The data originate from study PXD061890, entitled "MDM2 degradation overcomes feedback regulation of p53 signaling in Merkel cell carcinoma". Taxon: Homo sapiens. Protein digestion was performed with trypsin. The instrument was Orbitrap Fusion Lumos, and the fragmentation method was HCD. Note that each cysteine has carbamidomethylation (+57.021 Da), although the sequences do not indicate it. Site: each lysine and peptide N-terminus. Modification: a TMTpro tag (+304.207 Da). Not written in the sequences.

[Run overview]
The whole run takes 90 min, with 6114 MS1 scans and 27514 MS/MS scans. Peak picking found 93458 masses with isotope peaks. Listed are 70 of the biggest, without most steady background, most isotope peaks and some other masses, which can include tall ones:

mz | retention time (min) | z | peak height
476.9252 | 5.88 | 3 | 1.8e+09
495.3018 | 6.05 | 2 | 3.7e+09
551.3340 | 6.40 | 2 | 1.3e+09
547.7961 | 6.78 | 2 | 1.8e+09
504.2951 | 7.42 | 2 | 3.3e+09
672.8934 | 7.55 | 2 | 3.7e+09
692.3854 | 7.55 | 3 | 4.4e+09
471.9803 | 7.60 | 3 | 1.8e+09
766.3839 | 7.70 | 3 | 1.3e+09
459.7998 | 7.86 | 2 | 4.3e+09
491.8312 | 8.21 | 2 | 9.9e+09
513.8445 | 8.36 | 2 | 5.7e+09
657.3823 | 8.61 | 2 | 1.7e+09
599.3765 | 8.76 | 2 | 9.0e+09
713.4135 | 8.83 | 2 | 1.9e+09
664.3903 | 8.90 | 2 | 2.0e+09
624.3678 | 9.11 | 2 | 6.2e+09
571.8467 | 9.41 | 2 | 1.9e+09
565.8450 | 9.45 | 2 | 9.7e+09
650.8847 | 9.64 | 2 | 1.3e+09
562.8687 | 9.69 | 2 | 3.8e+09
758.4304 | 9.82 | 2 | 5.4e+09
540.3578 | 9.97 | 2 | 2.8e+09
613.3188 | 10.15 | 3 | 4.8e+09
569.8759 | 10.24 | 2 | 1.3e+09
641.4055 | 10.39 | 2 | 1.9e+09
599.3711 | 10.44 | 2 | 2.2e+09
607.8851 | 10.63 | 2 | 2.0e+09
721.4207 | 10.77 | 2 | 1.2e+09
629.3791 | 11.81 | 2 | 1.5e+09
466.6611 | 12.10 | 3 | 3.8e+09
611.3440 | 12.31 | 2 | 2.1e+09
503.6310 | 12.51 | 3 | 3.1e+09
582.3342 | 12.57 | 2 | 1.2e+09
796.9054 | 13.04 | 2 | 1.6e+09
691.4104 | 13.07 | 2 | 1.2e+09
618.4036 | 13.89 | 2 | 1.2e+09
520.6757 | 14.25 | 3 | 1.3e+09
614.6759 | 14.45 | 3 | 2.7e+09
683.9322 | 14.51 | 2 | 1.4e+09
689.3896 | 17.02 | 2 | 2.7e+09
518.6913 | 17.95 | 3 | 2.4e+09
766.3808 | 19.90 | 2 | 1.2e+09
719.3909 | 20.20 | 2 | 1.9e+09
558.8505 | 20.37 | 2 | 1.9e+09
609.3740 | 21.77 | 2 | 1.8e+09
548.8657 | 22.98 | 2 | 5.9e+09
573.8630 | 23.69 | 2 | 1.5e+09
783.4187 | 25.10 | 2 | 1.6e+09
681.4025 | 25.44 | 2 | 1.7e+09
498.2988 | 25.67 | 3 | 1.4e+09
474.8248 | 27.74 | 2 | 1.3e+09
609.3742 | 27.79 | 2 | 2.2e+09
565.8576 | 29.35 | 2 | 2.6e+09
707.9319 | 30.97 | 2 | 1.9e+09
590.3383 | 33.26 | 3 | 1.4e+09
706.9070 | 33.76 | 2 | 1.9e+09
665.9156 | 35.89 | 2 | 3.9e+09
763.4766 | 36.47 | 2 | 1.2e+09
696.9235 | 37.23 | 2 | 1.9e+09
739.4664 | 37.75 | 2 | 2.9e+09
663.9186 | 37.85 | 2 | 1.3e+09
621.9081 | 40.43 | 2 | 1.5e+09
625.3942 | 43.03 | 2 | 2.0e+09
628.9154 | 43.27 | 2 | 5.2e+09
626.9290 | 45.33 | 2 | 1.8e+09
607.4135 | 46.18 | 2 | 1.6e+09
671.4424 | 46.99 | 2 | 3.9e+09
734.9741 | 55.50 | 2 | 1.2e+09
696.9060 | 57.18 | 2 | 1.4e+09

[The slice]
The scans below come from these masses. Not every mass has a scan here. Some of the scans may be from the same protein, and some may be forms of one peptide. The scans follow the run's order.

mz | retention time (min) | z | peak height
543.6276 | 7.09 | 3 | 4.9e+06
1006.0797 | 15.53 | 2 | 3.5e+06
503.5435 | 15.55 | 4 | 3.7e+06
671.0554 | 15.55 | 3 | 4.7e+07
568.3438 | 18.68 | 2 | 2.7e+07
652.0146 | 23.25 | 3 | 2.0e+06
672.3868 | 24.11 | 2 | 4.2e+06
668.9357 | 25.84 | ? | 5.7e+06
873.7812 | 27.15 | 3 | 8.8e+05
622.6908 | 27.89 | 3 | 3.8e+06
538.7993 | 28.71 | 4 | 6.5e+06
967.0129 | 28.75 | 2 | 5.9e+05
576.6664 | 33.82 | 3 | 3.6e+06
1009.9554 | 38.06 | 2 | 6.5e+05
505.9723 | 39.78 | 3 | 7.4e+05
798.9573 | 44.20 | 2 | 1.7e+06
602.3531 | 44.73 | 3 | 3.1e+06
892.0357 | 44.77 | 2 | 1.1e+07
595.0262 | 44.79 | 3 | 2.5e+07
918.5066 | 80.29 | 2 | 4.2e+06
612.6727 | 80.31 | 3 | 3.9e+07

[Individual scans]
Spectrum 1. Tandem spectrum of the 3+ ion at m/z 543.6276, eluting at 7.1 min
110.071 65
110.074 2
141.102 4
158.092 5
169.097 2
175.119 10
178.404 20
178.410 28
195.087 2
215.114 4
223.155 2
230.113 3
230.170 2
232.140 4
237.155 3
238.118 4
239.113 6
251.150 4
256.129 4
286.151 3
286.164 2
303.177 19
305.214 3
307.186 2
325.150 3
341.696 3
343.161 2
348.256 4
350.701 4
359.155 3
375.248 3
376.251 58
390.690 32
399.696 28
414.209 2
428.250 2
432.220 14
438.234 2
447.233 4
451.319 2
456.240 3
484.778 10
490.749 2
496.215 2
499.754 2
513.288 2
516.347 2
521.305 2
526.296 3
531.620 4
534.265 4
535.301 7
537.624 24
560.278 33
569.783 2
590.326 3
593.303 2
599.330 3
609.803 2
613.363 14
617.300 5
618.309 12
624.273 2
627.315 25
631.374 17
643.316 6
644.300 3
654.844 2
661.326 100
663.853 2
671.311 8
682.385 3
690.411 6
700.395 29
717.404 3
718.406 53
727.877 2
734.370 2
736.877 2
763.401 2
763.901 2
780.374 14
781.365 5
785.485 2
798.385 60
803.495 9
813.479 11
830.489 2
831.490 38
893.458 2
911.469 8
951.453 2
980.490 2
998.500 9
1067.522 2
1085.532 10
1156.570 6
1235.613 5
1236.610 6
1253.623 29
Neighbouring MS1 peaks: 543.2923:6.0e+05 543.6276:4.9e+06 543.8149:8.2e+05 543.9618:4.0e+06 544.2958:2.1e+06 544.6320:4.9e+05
Leading candidate: APASSLHTQEAGR [near certain]
Source protein: Supervillin (SVIL, O95425)
Fragment ions:
imm. H	110.071
PA-CO internal	141.102
y(1)-NH3	158.092
PA internal	169.097
y(1)	175.119
y(2)-NH3	215.114
LH-CO internal	223.155
TQ internal	230.113
y(2)	232.140
PAS-H2O internal	238.118
HT internal	239.113
LH internal	251.150
PAS internal	256.129
y(3)-NH3	286.151
y(3)	303.177
intact tag	305.214
PASS internal	343.161
a(1)	348.256
TQE internal	359.155
b(1)	376.251
y(7)-H2O++	390.690
y(7)++	399.696
y(4)-H2O	414.209
y(4)	432.220
y(8)-H2O++	447.233
y(8)++	456.240
b(7)++	484.778
y(9)-H2O++	490.749
HTQE internal	496.215
y(9)++	499.754
a(3)	516.347
b(8)-H2O++	526.296
y(10)-H2O++	534.265
b(8)++	535.301
precursor-H2O+++	537.624
y(5)	560.278
y(11)-H2O++	569.783
b(9)-H2O++	590.326
PASSLH internal	593.303
b(9)++	599.330
b(4)-H2O	613.363
y(12)-H2O++	618.309
y(12)++	627.315
b(4)	631.374
y(6)-H2O	643.316
y(6)-NH3	644.300
b(10)-H2O++	654.844
y(6)	661.326
b(10)++	663.853
a(5)	690.411
b(5)-H2O	700.395
b(5)	718.406
b(12)++	727.877
y(7)-H2O	780.374
y(7)-NH3	781.365
y(7)	798.385
a(6)	803.495
b(6)-H2O	813.479
b(6)	831.490
y(8)-H2O	893.458
y(8)	911.469
y(9)-H2O	980.490
y(9)	998.500
y(10)-H2O	1067.522
y(10)	1085.532
y(11)	1156.570
y(12)-H2O	1235.613
y(12)-H2O 13C	1236.610
y(12)	1253.623

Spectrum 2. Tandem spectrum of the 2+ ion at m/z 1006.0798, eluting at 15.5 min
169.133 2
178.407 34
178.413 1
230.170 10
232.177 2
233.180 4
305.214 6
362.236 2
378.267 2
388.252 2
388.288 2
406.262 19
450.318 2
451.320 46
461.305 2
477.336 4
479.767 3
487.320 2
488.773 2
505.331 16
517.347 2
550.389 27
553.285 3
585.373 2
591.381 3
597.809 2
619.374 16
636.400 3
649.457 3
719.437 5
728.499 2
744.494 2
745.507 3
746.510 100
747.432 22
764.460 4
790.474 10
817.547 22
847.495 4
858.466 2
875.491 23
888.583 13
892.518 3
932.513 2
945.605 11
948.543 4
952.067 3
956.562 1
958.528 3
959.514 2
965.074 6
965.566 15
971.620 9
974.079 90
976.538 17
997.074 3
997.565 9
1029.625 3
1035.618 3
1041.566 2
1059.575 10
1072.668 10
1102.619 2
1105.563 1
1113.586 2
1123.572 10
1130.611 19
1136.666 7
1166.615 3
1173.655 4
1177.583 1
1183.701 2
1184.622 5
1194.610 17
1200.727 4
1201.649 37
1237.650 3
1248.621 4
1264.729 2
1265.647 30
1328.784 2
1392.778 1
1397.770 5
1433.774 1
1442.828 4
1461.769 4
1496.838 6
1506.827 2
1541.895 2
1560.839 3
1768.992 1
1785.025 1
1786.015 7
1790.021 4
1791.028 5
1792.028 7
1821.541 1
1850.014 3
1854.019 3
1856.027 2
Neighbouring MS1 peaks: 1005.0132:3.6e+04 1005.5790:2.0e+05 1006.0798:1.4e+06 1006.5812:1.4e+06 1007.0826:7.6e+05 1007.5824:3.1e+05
Leading candidate: TVNQQTM[+15.9949]AAPVVK [near certain]
Source protein: Protein PRRC2C (PRRC2C, Q9Y520)
Fragment ions:
intact tag	305.214
a(1)	378.267
b(1)	406.262
y(1)	451.320
a(2)	477.336
b(2)-H2O	487.320
b(2)	505.331
y(2)	550.389
a(3)	591.381
b(3)	619.374
y(3)	649.457
a(4)	719.437
y(4)-H2O	728.499
y(4)	746.510
b(4)	747.432
y(5)	817.547
a(5)	847.495
b(5)-NH3	858.466
b(5)	875.491
y(6)	888.583
a(6)	948.543
b(6)-H2O	958.528
b(6)-NH3	959.514
y(7)-CH4SO	971.620
precursor-CH4SO++	974.079
b(6)	976.538
precursor-H2O++	997.074
precursor-NH3++	997.565
y(7)	1035.618
b(7)-CH4SO	1059.575
y(8)-CH4SO	1072.668
b(7)-H2O	1105.563
b(7)	1123.572
b(8)-CH4SO	1130.611
y(8)	1136.666
a(8)	1166.615
b(8)-NH3	1177.583
b(8)	1194.610
y(9)-CH4SO	1200.727
b(9)-CH4SO	1201.649
a(9)	1237.650
b(9)-NH3	1248.621
y(9)	1264.729
b(9)	1265.647
y(10)-CH4SO	1328.784
y(10)	1392.778
b(11)-CH4SO	1397.770
a(11)	1433.774
y(11)-CH4SO	1442.828
b(11)	1461.769
b(12)-CH4SO	1496.838
y(11)	1506.827
y(12)-CH4SO	1541.895
b(12)	1560.839

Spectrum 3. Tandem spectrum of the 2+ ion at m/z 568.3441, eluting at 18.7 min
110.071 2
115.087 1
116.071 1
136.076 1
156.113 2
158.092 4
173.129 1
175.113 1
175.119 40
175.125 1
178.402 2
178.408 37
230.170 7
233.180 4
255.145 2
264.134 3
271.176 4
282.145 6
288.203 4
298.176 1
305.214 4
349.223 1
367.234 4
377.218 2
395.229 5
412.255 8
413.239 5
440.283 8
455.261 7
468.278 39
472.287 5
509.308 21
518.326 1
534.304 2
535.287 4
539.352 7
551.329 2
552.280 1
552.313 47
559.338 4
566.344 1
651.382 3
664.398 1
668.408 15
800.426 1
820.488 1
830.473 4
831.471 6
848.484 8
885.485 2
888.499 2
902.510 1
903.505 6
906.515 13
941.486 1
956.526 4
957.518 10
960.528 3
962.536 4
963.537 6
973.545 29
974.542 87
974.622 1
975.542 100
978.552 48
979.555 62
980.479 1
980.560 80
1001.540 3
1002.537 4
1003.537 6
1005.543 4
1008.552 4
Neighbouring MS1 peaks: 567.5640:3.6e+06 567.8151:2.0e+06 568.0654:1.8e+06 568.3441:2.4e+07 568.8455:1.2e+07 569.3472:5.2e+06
Leading candidate: YVPPSLR [very likely]; alternatively YVPPSIR [long shot]
Source protein: Eukaryotic translation initiation factor 3 subunit G (EIF3G, O75821) (or a close relative)
Fragment ions (best match):
imm. Y	136.076
y(1)-NH3	158.092
y(1)	175.119
PPS-H2O internal	264.134
y(2)-NH3	271.176
PPS internal	282.145
y(2)	288.203
PSL internal	298.176
intact tag	305.214
PPSL internal	395.229
a(1)	440.283
y(4)-NH3	455.261
b(1)	468.278
y(4)	472.287
a(2)	539.352
y(5)-H2O	551.329
y(5)-NH3	552.313
precursor-H2O++	559.338
y(6)-NH3	651.382
b(3)	664.398
y(6)	668.408
a(5)	820.488
b(5)-H2O	830.473
b(5)	848.484

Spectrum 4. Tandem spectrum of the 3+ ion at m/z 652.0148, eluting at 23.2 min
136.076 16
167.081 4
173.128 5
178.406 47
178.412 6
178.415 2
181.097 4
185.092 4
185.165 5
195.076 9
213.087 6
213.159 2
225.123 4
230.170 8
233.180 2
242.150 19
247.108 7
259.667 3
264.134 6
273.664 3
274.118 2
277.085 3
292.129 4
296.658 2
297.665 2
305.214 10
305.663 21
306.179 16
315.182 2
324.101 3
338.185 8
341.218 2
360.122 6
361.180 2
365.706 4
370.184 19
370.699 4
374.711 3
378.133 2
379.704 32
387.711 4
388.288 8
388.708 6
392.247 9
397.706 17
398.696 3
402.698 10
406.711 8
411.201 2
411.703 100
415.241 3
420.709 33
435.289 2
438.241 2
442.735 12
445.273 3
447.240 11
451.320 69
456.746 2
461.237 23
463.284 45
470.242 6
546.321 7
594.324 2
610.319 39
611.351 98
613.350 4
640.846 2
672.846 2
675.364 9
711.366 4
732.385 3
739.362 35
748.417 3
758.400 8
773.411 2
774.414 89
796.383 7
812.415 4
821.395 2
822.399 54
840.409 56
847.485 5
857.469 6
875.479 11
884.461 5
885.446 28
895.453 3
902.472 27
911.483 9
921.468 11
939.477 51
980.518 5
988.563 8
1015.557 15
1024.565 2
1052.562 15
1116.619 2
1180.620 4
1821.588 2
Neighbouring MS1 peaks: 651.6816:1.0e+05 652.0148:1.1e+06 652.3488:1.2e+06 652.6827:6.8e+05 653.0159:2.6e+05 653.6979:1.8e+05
Leading candidate: SAM[+15.9949]ETVLQYCK [near certain]
Source protein: Supervillin (SVIL, O95425)
Fragment ions:
imm. Y	136.076
VL-CO internal	185.165
VL internal	213.159
LQ internal	242.150
QY-CO internal	264.134
M[+15.9949]E internal	277.085
QY internal	292.129
y(2)-NH3++	297.665
intact tag	305.214
y(2)++	306.179
YC internal	324.101
VLQ internal	341.218
M[+15.9949]ET-H2O internal	360.122
M[+15.9949]ET internal	378.133
y(3)++	387.711
b(1)	392.247
a(2)	435.289
b(2)-H2O	445.273
y(1)	451.320
b(2)	463.284
b(3)-CH4SO	546.321
y(2)-NH3	594.324
b(3)	610.319
y(2)	611.351
b(4)-CH4SO	675.364
a(4)	711.366
b(4)	739.362
y(3)	774.414
a(5)	812.415
b(5)-H2O	822.399
b(5)	840.409
b(6)-CH4SO	875.479
y(4)-H2O	884.461
y(4)-NH3	885.446
y(4)	902.472
a(6)	911.483
b(6)-H2O	921.468
b(6)	939.477
b(7)-CH4SO	988.563
y(5)	1015.557
a(7)	1024.565
b(7)	1052.562
b(8)-CH4SO	1116.619
b(8)	1180.620

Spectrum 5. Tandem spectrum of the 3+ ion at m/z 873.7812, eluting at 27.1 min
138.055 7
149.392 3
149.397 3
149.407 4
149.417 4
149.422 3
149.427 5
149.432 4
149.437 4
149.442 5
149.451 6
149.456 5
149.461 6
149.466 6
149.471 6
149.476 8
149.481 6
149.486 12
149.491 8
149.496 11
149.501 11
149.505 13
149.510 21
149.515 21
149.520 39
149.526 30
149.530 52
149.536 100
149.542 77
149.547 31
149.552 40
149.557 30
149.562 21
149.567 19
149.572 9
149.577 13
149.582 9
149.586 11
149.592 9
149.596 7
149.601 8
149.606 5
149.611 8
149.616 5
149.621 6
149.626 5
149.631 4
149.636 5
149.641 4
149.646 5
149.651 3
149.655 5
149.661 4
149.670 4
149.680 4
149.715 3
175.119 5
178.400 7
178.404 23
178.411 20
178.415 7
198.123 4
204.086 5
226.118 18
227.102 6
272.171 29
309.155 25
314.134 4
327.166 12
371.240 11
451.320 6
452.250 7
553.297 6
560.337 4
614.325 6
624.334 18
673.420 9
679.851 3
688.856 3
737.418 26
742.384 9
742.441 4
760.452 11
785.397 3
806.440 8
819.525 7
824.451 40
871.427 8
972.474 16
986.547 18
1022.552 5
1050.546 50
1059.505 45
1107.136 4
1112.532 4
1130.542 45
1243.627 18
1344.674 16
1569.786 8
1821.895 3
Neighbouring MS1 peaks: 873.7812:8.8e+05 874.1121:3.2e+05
Leading candidate: M[+15.9949]TAISPEPQTLASTEQNEVPR [near certain]
Source protein: Zinc finger protein 483 (ZNF483, Q8TF39)
Fragment ions:
y(1)	175.119
y(2)	272.171
PQT-H2O internal	309.155
SPE internal	314.134
PQT internal	327.166
y(3)	371.240
b(1)	452.250
b(2)	553.297
b(3)-CH4SO	560.337
y(5)	614.325
b(3)	624.334
b(4)-CH4SO	673.420
b(4)	737.418
y(6)	742.384
b(5)-CH4SO	760.452
y(14)++	785.397
b(5)-H2O	806.440
b(5)	824.451
y(7)	871.427
y(8)	972.474
b(7)-CH4SO	986.547
a(7)	1022.552
b(7)	1050.546
y(9)	1059.505
y(10)-H2O	1112.532
y(10)	1130.542
y(11)	1243.627
y(12)	1344.674
y(14)	1569.786

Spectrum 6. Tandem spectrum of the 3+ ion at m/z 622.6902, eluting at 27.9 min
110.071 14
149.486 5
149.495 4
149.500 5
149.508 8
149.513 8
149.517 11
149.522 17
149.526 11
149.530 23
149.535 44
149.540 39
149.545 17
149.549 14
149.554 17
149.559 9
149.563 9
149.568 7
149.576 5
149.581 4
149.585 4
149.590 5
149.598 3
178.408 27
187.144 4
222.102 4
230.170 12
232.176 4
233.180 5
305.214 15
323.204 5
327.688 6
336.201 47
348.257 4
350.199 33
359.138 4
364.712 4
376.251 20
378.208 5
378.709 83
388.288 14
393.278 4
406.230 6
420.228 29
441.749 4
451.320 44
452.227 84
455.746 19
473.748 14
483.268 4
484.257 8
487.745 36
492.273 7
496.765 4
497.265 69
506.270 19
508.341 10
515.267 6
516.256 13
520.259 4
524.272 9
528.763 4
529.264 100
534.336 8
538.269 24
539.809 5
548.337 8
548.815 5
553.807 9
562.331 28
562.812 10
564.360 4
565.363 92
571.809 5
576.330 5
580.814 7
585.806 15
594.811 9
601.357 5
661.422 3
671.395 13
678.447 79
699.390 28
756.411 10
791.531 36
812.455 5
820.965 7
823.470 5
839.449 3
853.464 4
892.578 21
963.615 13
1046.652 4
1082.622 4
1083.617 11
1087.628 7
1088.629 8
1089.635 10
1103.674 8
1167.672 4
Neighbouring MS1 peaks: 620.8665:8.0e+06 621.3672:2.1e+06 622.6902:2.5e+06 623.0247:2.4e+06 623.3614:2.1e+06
Leading candidate: AWHGM[+15.9949]ATLLNK [near certain]
Source protein: Kelch-like protein 22 (KLHL22, Q53GT1)
Fragment ions:
imm. H	110.071
intact tag	305.214
a(1)	348.257
b(3)++	350.199
b(1)	376.251
b(4)++	378.709
y(1)	451.320
b(5)++	452.227
b(6)++	487.745
b(7)-H2O++	529.264
a(2)	534.336
b(7)++	538.269
y(2)-NH3	548.337
b(2)	562.331
y(2)	565.363
b(8)-H2O++	585.806
b(8)++	594.811
precursor-CH4SO+++	601.357
y(3)-NH3	661.422
a(3)	671.395
y(3)	678.447
b(3)	699.390
b(4)	756.411
y(4)	791.531
b(5)-CH4SO	839.449
y(5)	892.578
y(6)	963.615
y(7)-CH4SO	1046.652
y(8)-CH4SO	1103.674
y(8)	1167.672

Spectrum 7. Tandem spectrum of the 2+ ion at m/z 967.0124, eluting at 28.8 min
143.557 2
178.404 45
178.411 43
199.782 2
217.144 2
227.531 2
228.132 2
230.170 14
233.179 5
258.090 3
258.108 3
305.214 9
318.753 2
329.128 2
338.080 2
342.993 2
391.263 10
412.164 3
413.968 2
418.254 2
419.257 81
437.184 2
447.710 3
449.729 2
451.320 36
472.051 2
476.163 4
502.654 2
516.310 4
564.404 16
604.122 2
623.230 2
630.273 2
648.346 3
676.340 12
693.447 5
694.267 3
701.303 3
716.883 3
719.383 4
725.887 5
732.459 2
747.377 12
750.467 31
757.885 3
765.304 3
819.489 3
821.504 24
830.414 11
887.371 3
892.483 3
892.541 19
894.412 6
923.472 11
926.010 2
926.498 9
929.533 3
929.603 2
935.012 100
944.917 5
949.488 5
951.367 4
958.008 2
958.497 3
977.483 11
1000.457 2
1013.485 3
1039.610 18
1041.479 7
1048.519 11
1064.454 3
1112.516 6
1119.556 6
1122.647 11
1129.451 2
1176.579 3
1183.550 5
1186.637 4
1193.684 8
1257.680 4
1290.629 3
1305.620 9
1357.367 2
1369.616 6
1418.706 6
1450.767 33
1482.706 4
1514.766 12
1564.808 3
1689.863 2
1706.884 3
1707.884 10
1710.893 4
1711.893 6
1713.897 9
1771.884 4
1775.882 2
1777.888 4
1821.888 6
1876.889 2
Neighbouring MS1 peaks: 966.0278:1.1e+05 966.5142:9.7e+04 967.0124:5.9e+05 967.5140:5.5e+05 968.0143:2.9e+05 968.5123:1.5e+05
Leading candidate: NPCAM[+15.9949]FAAGEIK [near certain]
Source protein: Supervillin (SVIL, O95425)
Fragment ions:
AGE internal	258.108
intact tag	305.214
PCA internal	329.128
a(1)	391.263
b(1)	419.257
AM[+15.9949]FA internal	437.184
y(1)	451.320
PCAM[+15.9949] internal	476.163
b(2)	516.310
y(2)	564.404
PCAM[+15.9949]F internal	623.230
a(3)	648.346
b(3)	676.340
y(3)	693.447
PCAM[+15.9949]FA internal	694.267
a(4)	719.383
y(11)-CH4SO++	725.887
y(4)-H2O	732.459
b(4)	747.377
y(4)	750.467
y(11)++	757.885
y(5)	821.504
b(5)-CH4SO	830.414
y(6)	892.541
b(5)	894.412
precursor-CH4SO++	935.012
precursor-H2O++	958.008
precursor-NH3++	958.497
b(6)-CH4SO	977.483
a(6)	1013.485
y(7)	1039.610
b(6)	1041.479
b(7)-CH4SO	1048.519
b(7)	1112.516
b(8)-CH4SO	1119.556
y(8)-CH4SO	1122.647
b(9)-CH4SO	1176.579
b(8)	1183.550
y(8)	1186.637
y(9)-CH4SO	1193.684
y(9)	1257.680
b(10)-CH4SO	1305.620
b(10)	1369.616
b(11)-CH4SO	1418.706
y(11)-CH4SO	1450.767
b(11)	1482.706
y(11)	1514.766

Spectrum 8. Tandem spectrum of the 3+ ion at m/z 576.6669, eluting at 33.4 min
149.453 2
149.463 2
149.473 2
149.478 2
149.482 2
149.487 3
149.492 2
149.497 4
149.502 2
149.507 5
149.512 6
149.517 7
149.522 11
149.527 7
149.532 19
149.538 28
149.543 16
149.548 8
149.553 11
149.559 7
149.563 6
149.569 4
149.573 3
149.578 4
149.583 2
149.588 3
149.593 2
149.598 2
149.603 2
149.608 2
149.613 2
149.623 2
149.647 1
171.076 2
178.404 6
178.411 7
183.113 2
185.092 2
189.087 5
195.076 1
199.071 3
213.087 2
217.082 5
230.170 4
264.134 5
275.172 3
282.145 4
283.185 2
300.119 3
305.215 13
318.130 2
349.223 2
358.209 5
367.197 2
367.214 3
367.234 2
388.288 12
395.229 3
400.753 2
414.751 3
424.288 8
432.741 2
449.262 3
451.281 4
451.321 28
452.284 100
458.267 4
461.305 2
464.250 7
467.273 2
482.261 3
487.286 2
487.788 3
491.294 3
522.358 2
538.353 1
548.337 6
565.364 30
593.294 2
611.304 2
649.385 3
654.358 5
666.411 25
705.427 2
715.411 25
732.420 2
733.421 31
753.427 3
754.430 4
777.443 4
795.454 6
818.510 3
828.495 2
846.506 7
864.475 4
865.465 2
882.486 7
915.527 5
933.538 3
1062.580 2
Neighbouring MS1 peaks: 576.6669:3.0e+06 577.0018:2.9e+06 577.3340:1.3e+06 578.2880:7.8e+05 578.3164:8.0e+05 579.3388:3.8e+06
Leading candidate: FPPSLSETNK [near certain]
Source protein: Protein PRRC2C (PRRC2C, Q9Y520)
Fragment ions:
PS internal	185.092
SE-CO internal	189.087
SE-H2O internal	199.071
SE internal	217.082
PPS-H2O internal	264.134
PPS internal	282.145
y(2)++	283.185
SET-H2O internal	300.119
intact tag	305.215
SET internal	318.130
PPSL internal	395.229
a(1)	424.288
y(5)-H2O++	432.741
y(1)	451.321
b(1)	452.284
PPSLS internal	482.261
y(2)-NH3	548.337
y(2)	565.364
PPSLSE internal	611.304
y(3)-NH3	649.385
y(3)	666.411
a(4)	705.427
b(4)-H2O	715.411
b(4)	733.421
y(4)-H2O	777.443
y(4)	795.454
a(5)	818.510
b(5)-H2O	828.495
b(5)	846.506
y(5)-H2O	864.475
y(5)-NH3	865.465
y(5)	882.486
b(6)-H2O	915.527
b(6)	933.538
b(7)	1062.580

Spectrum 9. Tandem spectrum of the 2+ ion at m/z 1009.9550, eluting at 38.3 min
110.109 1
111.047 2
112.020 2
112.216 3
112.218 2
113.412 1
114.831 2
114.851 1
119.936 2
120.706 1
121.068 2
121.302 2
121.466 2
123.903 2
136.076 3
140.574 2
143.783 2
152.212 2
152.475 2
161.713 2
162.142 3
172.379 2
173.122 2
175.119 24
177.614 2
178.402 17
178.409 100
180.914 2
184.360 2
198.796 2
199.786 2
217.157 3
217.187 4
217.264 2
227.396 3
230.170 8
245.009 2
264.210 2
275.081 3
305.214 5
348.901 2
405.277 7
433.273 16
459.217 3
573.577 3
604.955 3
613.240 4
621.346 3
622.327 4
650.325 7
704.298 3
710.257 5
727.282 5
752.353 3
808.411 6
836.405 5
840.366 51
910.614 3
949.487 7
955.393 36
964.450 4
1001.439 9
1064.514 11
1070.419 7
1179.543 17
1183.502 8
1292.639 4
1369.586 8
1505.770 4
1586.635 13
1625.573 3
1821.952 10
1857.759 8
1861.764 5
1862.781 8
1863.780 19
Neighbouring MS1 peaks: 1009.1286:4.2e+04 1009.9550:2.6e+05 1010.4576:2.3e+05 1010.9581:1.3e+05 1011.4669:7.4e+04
Leading candidate: QGCWLDDINCYDR [near certain]
Source protein: Activin receptor type-2A (ACVR2A, P27037)
Fragment ions:
imm. Y	136.076
y(1)	175.119
NC internal	275.081
intact tag	305.214
a(1)	405.277
b(1)	433.273
y(4)	613.240
a(3)	622.327
b(3)	650.325
y(5)-NH3	710.257
y(5)	727.282
a(4)	808.411
b(4)	836.405
y(6)	840.366
b(5)	949.487
y(7)	955.393
precursor-NH3++	1001.439
b(6)	1064.514
y(8)	1070.419
b(7)	1179.543
y(9)	1183.502
y(10)	1369.586
y(12)	1586.635

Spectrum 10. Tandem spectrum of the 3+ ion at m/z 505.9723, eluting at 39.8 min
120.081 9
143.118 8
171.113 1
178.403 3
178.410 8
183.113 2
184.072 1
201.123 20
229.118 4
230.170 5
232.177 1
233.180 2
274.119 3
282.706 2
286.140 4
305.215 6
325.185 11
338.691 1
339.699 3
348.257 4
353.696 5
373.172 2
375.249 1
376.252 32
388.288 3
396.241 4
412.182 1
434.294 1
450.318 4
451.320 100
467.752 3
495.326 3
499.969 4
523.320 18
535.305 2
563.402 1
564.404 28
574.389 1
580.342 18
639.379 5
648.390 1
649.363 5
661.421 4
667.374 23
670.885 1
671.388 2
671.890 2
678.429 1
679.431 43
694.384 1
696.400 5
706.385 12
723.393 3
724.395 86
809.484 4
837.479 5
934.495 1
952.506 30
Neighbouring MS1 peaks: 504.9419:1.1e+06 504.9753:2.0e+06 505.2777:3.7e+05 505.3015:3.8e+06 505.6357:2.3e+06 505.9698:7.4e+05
Leading candidate: AFGSGIDIK [near certain]
Source protein: Protein PRRC2C (PRRC2C, Q9Y520)
Fragment ions:
imm. F	120.081
GI-CO internal	143.118
GI internal	171.113
ID-CO internal	201.123
ID internal	229.118
y(2)++	282.706
GID internal	286.140
intact tag	305.215
a(1)	348.257
SGID internal	373.172
b(1)	376.252
y(1)-NH3	434.294
y(1)	451.320
a(2)	495.326
precursor-H2O+++	499.969
b(2)	523.320
y(2)	564.404
b(3)	580.342
a(4)	639.379
b(4)-H2O	649.363
y(3)-H2O	661.421
b(4)	667.374
y(3)	679.431
a(5)	696.400
b(5)-H2O	706.385
b(5)	724.395
a(6)	809.484
b(6)	837.479
b(7)-H2O	934.495
b(7)	952.506

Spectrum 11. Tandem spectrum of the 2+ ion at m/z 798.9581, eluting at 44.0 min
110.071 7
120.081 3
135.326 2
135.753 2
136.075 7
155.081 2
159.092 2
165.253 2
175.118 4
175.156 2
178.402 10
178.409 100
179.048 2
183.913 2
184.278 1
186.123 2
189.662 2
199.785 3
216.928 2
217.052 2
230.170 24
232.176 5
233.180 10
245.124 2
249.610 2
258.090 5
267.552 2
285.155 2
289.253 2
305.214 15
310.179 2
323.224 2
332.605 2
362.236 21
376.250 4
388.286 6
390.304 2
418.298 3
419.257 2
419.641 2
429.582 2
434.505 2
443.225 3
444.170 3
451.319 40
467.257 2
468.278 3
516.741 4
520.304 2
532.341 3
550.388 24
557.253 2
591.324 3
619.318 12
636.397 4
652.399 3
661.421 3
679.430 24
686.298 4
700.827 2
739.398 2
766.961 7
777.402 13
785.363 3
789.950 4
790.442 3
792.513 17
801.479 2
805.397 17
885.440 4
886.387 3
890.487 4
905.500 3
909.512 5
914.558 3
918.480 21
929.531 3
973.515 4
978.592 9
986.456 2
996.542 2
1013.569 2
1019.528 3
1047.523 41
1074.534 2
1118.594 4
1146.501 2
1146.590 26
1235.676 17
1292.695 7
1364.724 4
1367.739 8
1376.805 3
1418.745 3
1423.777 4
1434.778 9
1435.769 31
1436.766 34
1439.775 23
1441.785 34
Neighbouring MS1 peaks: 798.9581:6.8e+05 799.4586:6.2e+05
Leading candidate: GPCWLEVK [near certain]
Source protein: DNA polymerase alpha catalytic subunit (POLA1, P09884)
Fragment ions:
imm. W	159.092
intact tag	305.214
b(1)	362.236
PCW internal	444.170
y(1)	451.319
y(2)	550.388
PCWL internal	557.253
a(3)	591.324
b(3)	619.318
y(3)-H2O	661.421
y(3)	679.430
PCWLE internal	686.298
a(4)	777.402
PCWLEV internal	785.363
precursor-H2O++	789.950
precursor-NH3++	790.442
y(4)	792.513
b(4)	805.397
a(5)	890.487
b(5)	918.480
y(5)	978.592
a(6)	1019.528
b(6)	1047.523
a(7)	1118.594
b(7)	1146.590
y(7)	1235.676

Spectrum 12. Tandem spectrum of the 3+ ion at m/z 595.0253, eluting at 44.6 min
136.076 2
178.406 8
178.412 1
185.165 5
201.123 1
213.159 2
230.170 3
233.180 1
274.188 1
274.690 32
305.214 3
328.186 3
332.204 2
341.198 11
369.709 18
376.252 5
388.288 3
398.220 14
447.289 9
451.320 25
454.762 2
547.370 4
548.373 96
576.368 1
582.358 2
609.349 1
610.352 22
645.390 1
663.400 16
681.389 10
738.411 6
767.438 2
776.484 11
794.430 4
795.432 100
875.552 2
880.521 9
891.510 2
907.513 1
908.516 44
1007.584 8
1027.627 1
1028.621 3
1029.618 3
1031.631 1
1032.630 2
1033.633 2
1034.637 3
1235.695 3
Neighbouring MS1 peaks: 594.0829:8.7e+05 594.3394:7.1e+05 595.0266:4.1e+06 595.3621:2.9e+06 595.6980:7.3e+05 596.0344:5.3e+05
Leading candidate: AAYAGGLVLDPK [near certain]
Source protein: DNA polymerase alpha catalytic subunit (POLA1, P09884)
Fragment ions:
imm. Y	136.076
LV-CO internal	185.165
LV internal	213.159
y(2)++	274.690
intact tag	305.214
VLD internal	328.186
y(3)++	332.204
b(1)	376.252
b(2)	447.289
y(1)	451.320
y(2)	548.373
a(3)	582.358
b(3)	610.352
y(3)-H2O	645.390
y(3)	663.400
b(4)	681.389
b(5)	738.411
a(6)	767.438
y(4)	776.484
b(6)	795.432
y(5)	875.552
a(7)	880.521
b(7)	908.516
b(8)	1007.584
b(10)	1235.695

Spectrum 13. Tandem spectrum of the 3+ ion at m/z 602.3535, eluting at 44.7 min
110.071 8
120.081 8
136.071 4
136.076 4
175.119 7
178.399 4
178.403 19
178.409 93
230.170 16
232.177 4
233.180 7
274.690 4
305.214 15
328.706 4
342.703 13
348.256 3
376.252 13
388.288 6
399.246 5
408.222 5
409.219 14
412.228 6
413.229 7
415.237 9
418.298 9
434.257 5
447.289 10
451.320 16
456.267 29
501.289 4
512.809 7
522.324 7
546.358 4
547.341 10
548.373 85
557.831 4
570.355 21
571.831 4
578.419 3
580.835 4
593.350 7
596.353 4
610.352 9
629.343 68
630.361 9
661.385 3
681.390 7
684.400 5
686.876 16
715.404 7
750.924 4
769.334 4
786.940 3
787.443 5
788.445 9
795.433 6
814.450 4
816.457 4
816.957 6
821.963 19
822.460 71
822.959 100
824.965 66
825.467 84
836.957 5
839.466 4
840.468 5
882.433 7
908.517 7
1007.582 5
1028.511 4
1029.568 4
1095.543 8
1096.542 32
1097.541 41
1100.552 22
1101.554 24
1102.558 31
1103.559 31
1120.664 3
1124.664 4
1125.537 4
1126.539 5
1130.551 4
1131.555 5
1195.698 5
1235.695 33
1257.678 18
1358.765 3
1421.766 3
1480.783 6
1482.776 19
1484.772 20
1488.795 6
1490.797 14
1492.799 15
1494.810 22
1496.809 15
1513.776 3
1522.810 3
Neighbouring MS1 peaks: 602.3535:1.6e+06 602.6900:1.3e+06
Leading candidate: AAYAGGLVLDPK with a sodium ion in place of a proton (+21.982 Da); the site is not settled [toss-up]
Source protein: DNA polymerase alpha catalytic subunit (POLA1, P09884), if the peptide is right
Fragment ions:
imm. Y	136.076
y(2)++	274.690
intact tag	305.214
a(1)	348.256
b(1)	376.252
b(2)	447.289
y(1)	451.320
y(2)	548.373
precursor-H2O+++	596.353
b(3)	610.352
b(4)	681.390
y(11)++	715.404
b(6)	795.433
b(7)	908.517
b(8)	1007.582
b(9)	1120.664
y(8)	1124.664
y(9)	1195.698
b(10)	1257.678
y(10)	1358.765

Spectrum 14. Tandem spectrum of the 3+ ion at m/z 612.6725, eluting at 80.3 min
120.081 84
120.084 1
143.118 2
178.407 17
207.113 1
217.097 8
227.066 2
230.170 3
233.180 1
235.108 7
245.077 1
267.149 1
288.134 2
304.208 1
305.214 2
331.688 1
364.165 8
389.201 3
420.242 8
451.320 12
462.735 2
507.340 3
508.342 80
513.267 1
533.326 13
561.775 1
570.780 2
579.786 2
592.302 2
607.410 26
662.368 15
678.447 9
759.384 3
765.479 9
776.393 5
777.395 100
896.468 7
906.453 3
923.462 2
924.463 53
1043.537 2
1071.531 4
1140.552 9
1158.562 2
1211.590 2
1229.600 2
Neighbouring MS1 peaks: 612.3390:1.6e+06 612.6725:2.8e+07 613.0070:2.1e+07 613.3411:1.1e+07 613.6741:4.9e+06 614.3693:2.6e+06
Leading candidate: DLEDFFSAVGK [near certain]
Source protein: Probable RNA-binding protein 23 (RBM23, Q86U06)
Fragment ions:
imm. F	120.081
FS-CO internal	207.113
FS-H2O internal	217.097
ED-H2O internal	227.066
FS internal	235.108
ED internal	245.077
y(3)++	304.208
intact tag	305.214
b(1)	420.242
y(1)	451.320
y(2)	508.342
b(2)	533.326
y(3)	607.410
b(3)	662.368
y(4)	678.447
b(4)-H2O	759.384
y(5)	765.479
b(4)	777.395
a(5)	896.468
b(5)-H2O	906.453
b(5)	924.463
a(6)	1043.537
b(6)	1071.531
b(7)-H2O	1140.552
b(7)	1158.562
b(8)-H2O	1211.590
b(8)	1229.600

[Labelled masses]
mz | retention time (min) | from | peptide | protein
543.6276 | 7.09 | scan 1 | APASSLHTQEAGR | SVIL
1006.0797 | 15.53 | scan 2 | TVNQQTM[+15.9949]AAPVVK | PRRC2C
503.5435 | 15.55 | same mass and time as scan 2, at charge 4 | TVNQQTM[+15.9949]AAPVVK | PRRC2C
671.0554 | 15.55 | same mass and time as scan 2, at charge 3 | TVNQQTM[+15.9949]AAPVVK | PRRC2C
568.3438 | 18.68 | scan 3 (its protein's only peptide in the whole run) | YVPPSLR | EIF3G (or a close relative) (rests on one peptide)
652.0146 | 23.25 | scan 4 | SAM[+15.9949]ETVLQYCK | SVIL
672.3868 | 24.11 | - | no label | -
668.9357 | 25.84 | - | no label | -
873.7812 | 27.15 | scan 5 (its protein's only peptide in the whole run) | M[+15.9949]TAISPEPQTLASTEQNEVPR | ZNF483 (rests on one peptide)
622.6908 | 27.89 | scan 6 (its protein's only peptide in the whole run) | AWHGM[+15.9949]ATLLNK | KLHL22 (rests on one peptide)
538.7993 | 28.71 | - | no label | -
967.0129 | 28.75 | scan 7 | NPCAM[+15.9949]FAAGEIK | SVIL
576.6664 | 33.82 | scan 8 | FPPSLSETNK | PRRC2C
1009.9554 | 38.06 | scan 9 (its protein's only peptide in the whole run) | QGCWLDDINCYDR | ACVR2A (rests on one peptide)
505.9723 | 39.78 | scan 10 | AFGSGIDIK | PRRC2C
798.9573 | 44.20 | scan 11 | GPCWLEVK | POLA1
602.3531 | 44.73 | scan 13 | AAYAGGLVLDPK and a sodium ion in place of a proton (+21.982 Da), position not fixed by the fragments (only a guess) | POLA1, if the peptide is right
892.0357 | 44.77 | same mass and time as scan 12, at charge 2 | AAYAGGLVLDPK | POLA1
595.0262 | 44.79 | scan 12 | AAYAGGLVLDPK | POLA1
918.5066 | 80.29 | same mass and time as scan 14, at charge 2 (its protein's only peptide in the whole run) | DLEDFFSAVGK | RBM23 (rests on one peptide)
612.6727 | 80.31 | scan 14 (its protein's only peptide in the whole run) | DLEDFFSAVGK | RBM23 (rests on one peptide)

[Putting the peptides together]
- Scans 1, 4 and 7: 3 peptides of Supervillin (SVIL, O95425). These scans cover residues 1099-1110, 1155-1167 and 2082-2092 of its 2214 residues.
- Scans 2, 8 and 10: 3 peptides of Protein PRRC2C (PRRC2C, Q9Y520). These scans cover residues 267-276, 1121-1133 and 2662-2670 of its 2896 residues.
- Scans 11 and 12: 2 peptides of DNA polymerase alpha catalytic subunit (POLA1, P09884). These scans cover residues 495-502 and 837-848 of its 1462 residues. Scan 13 may belong here too.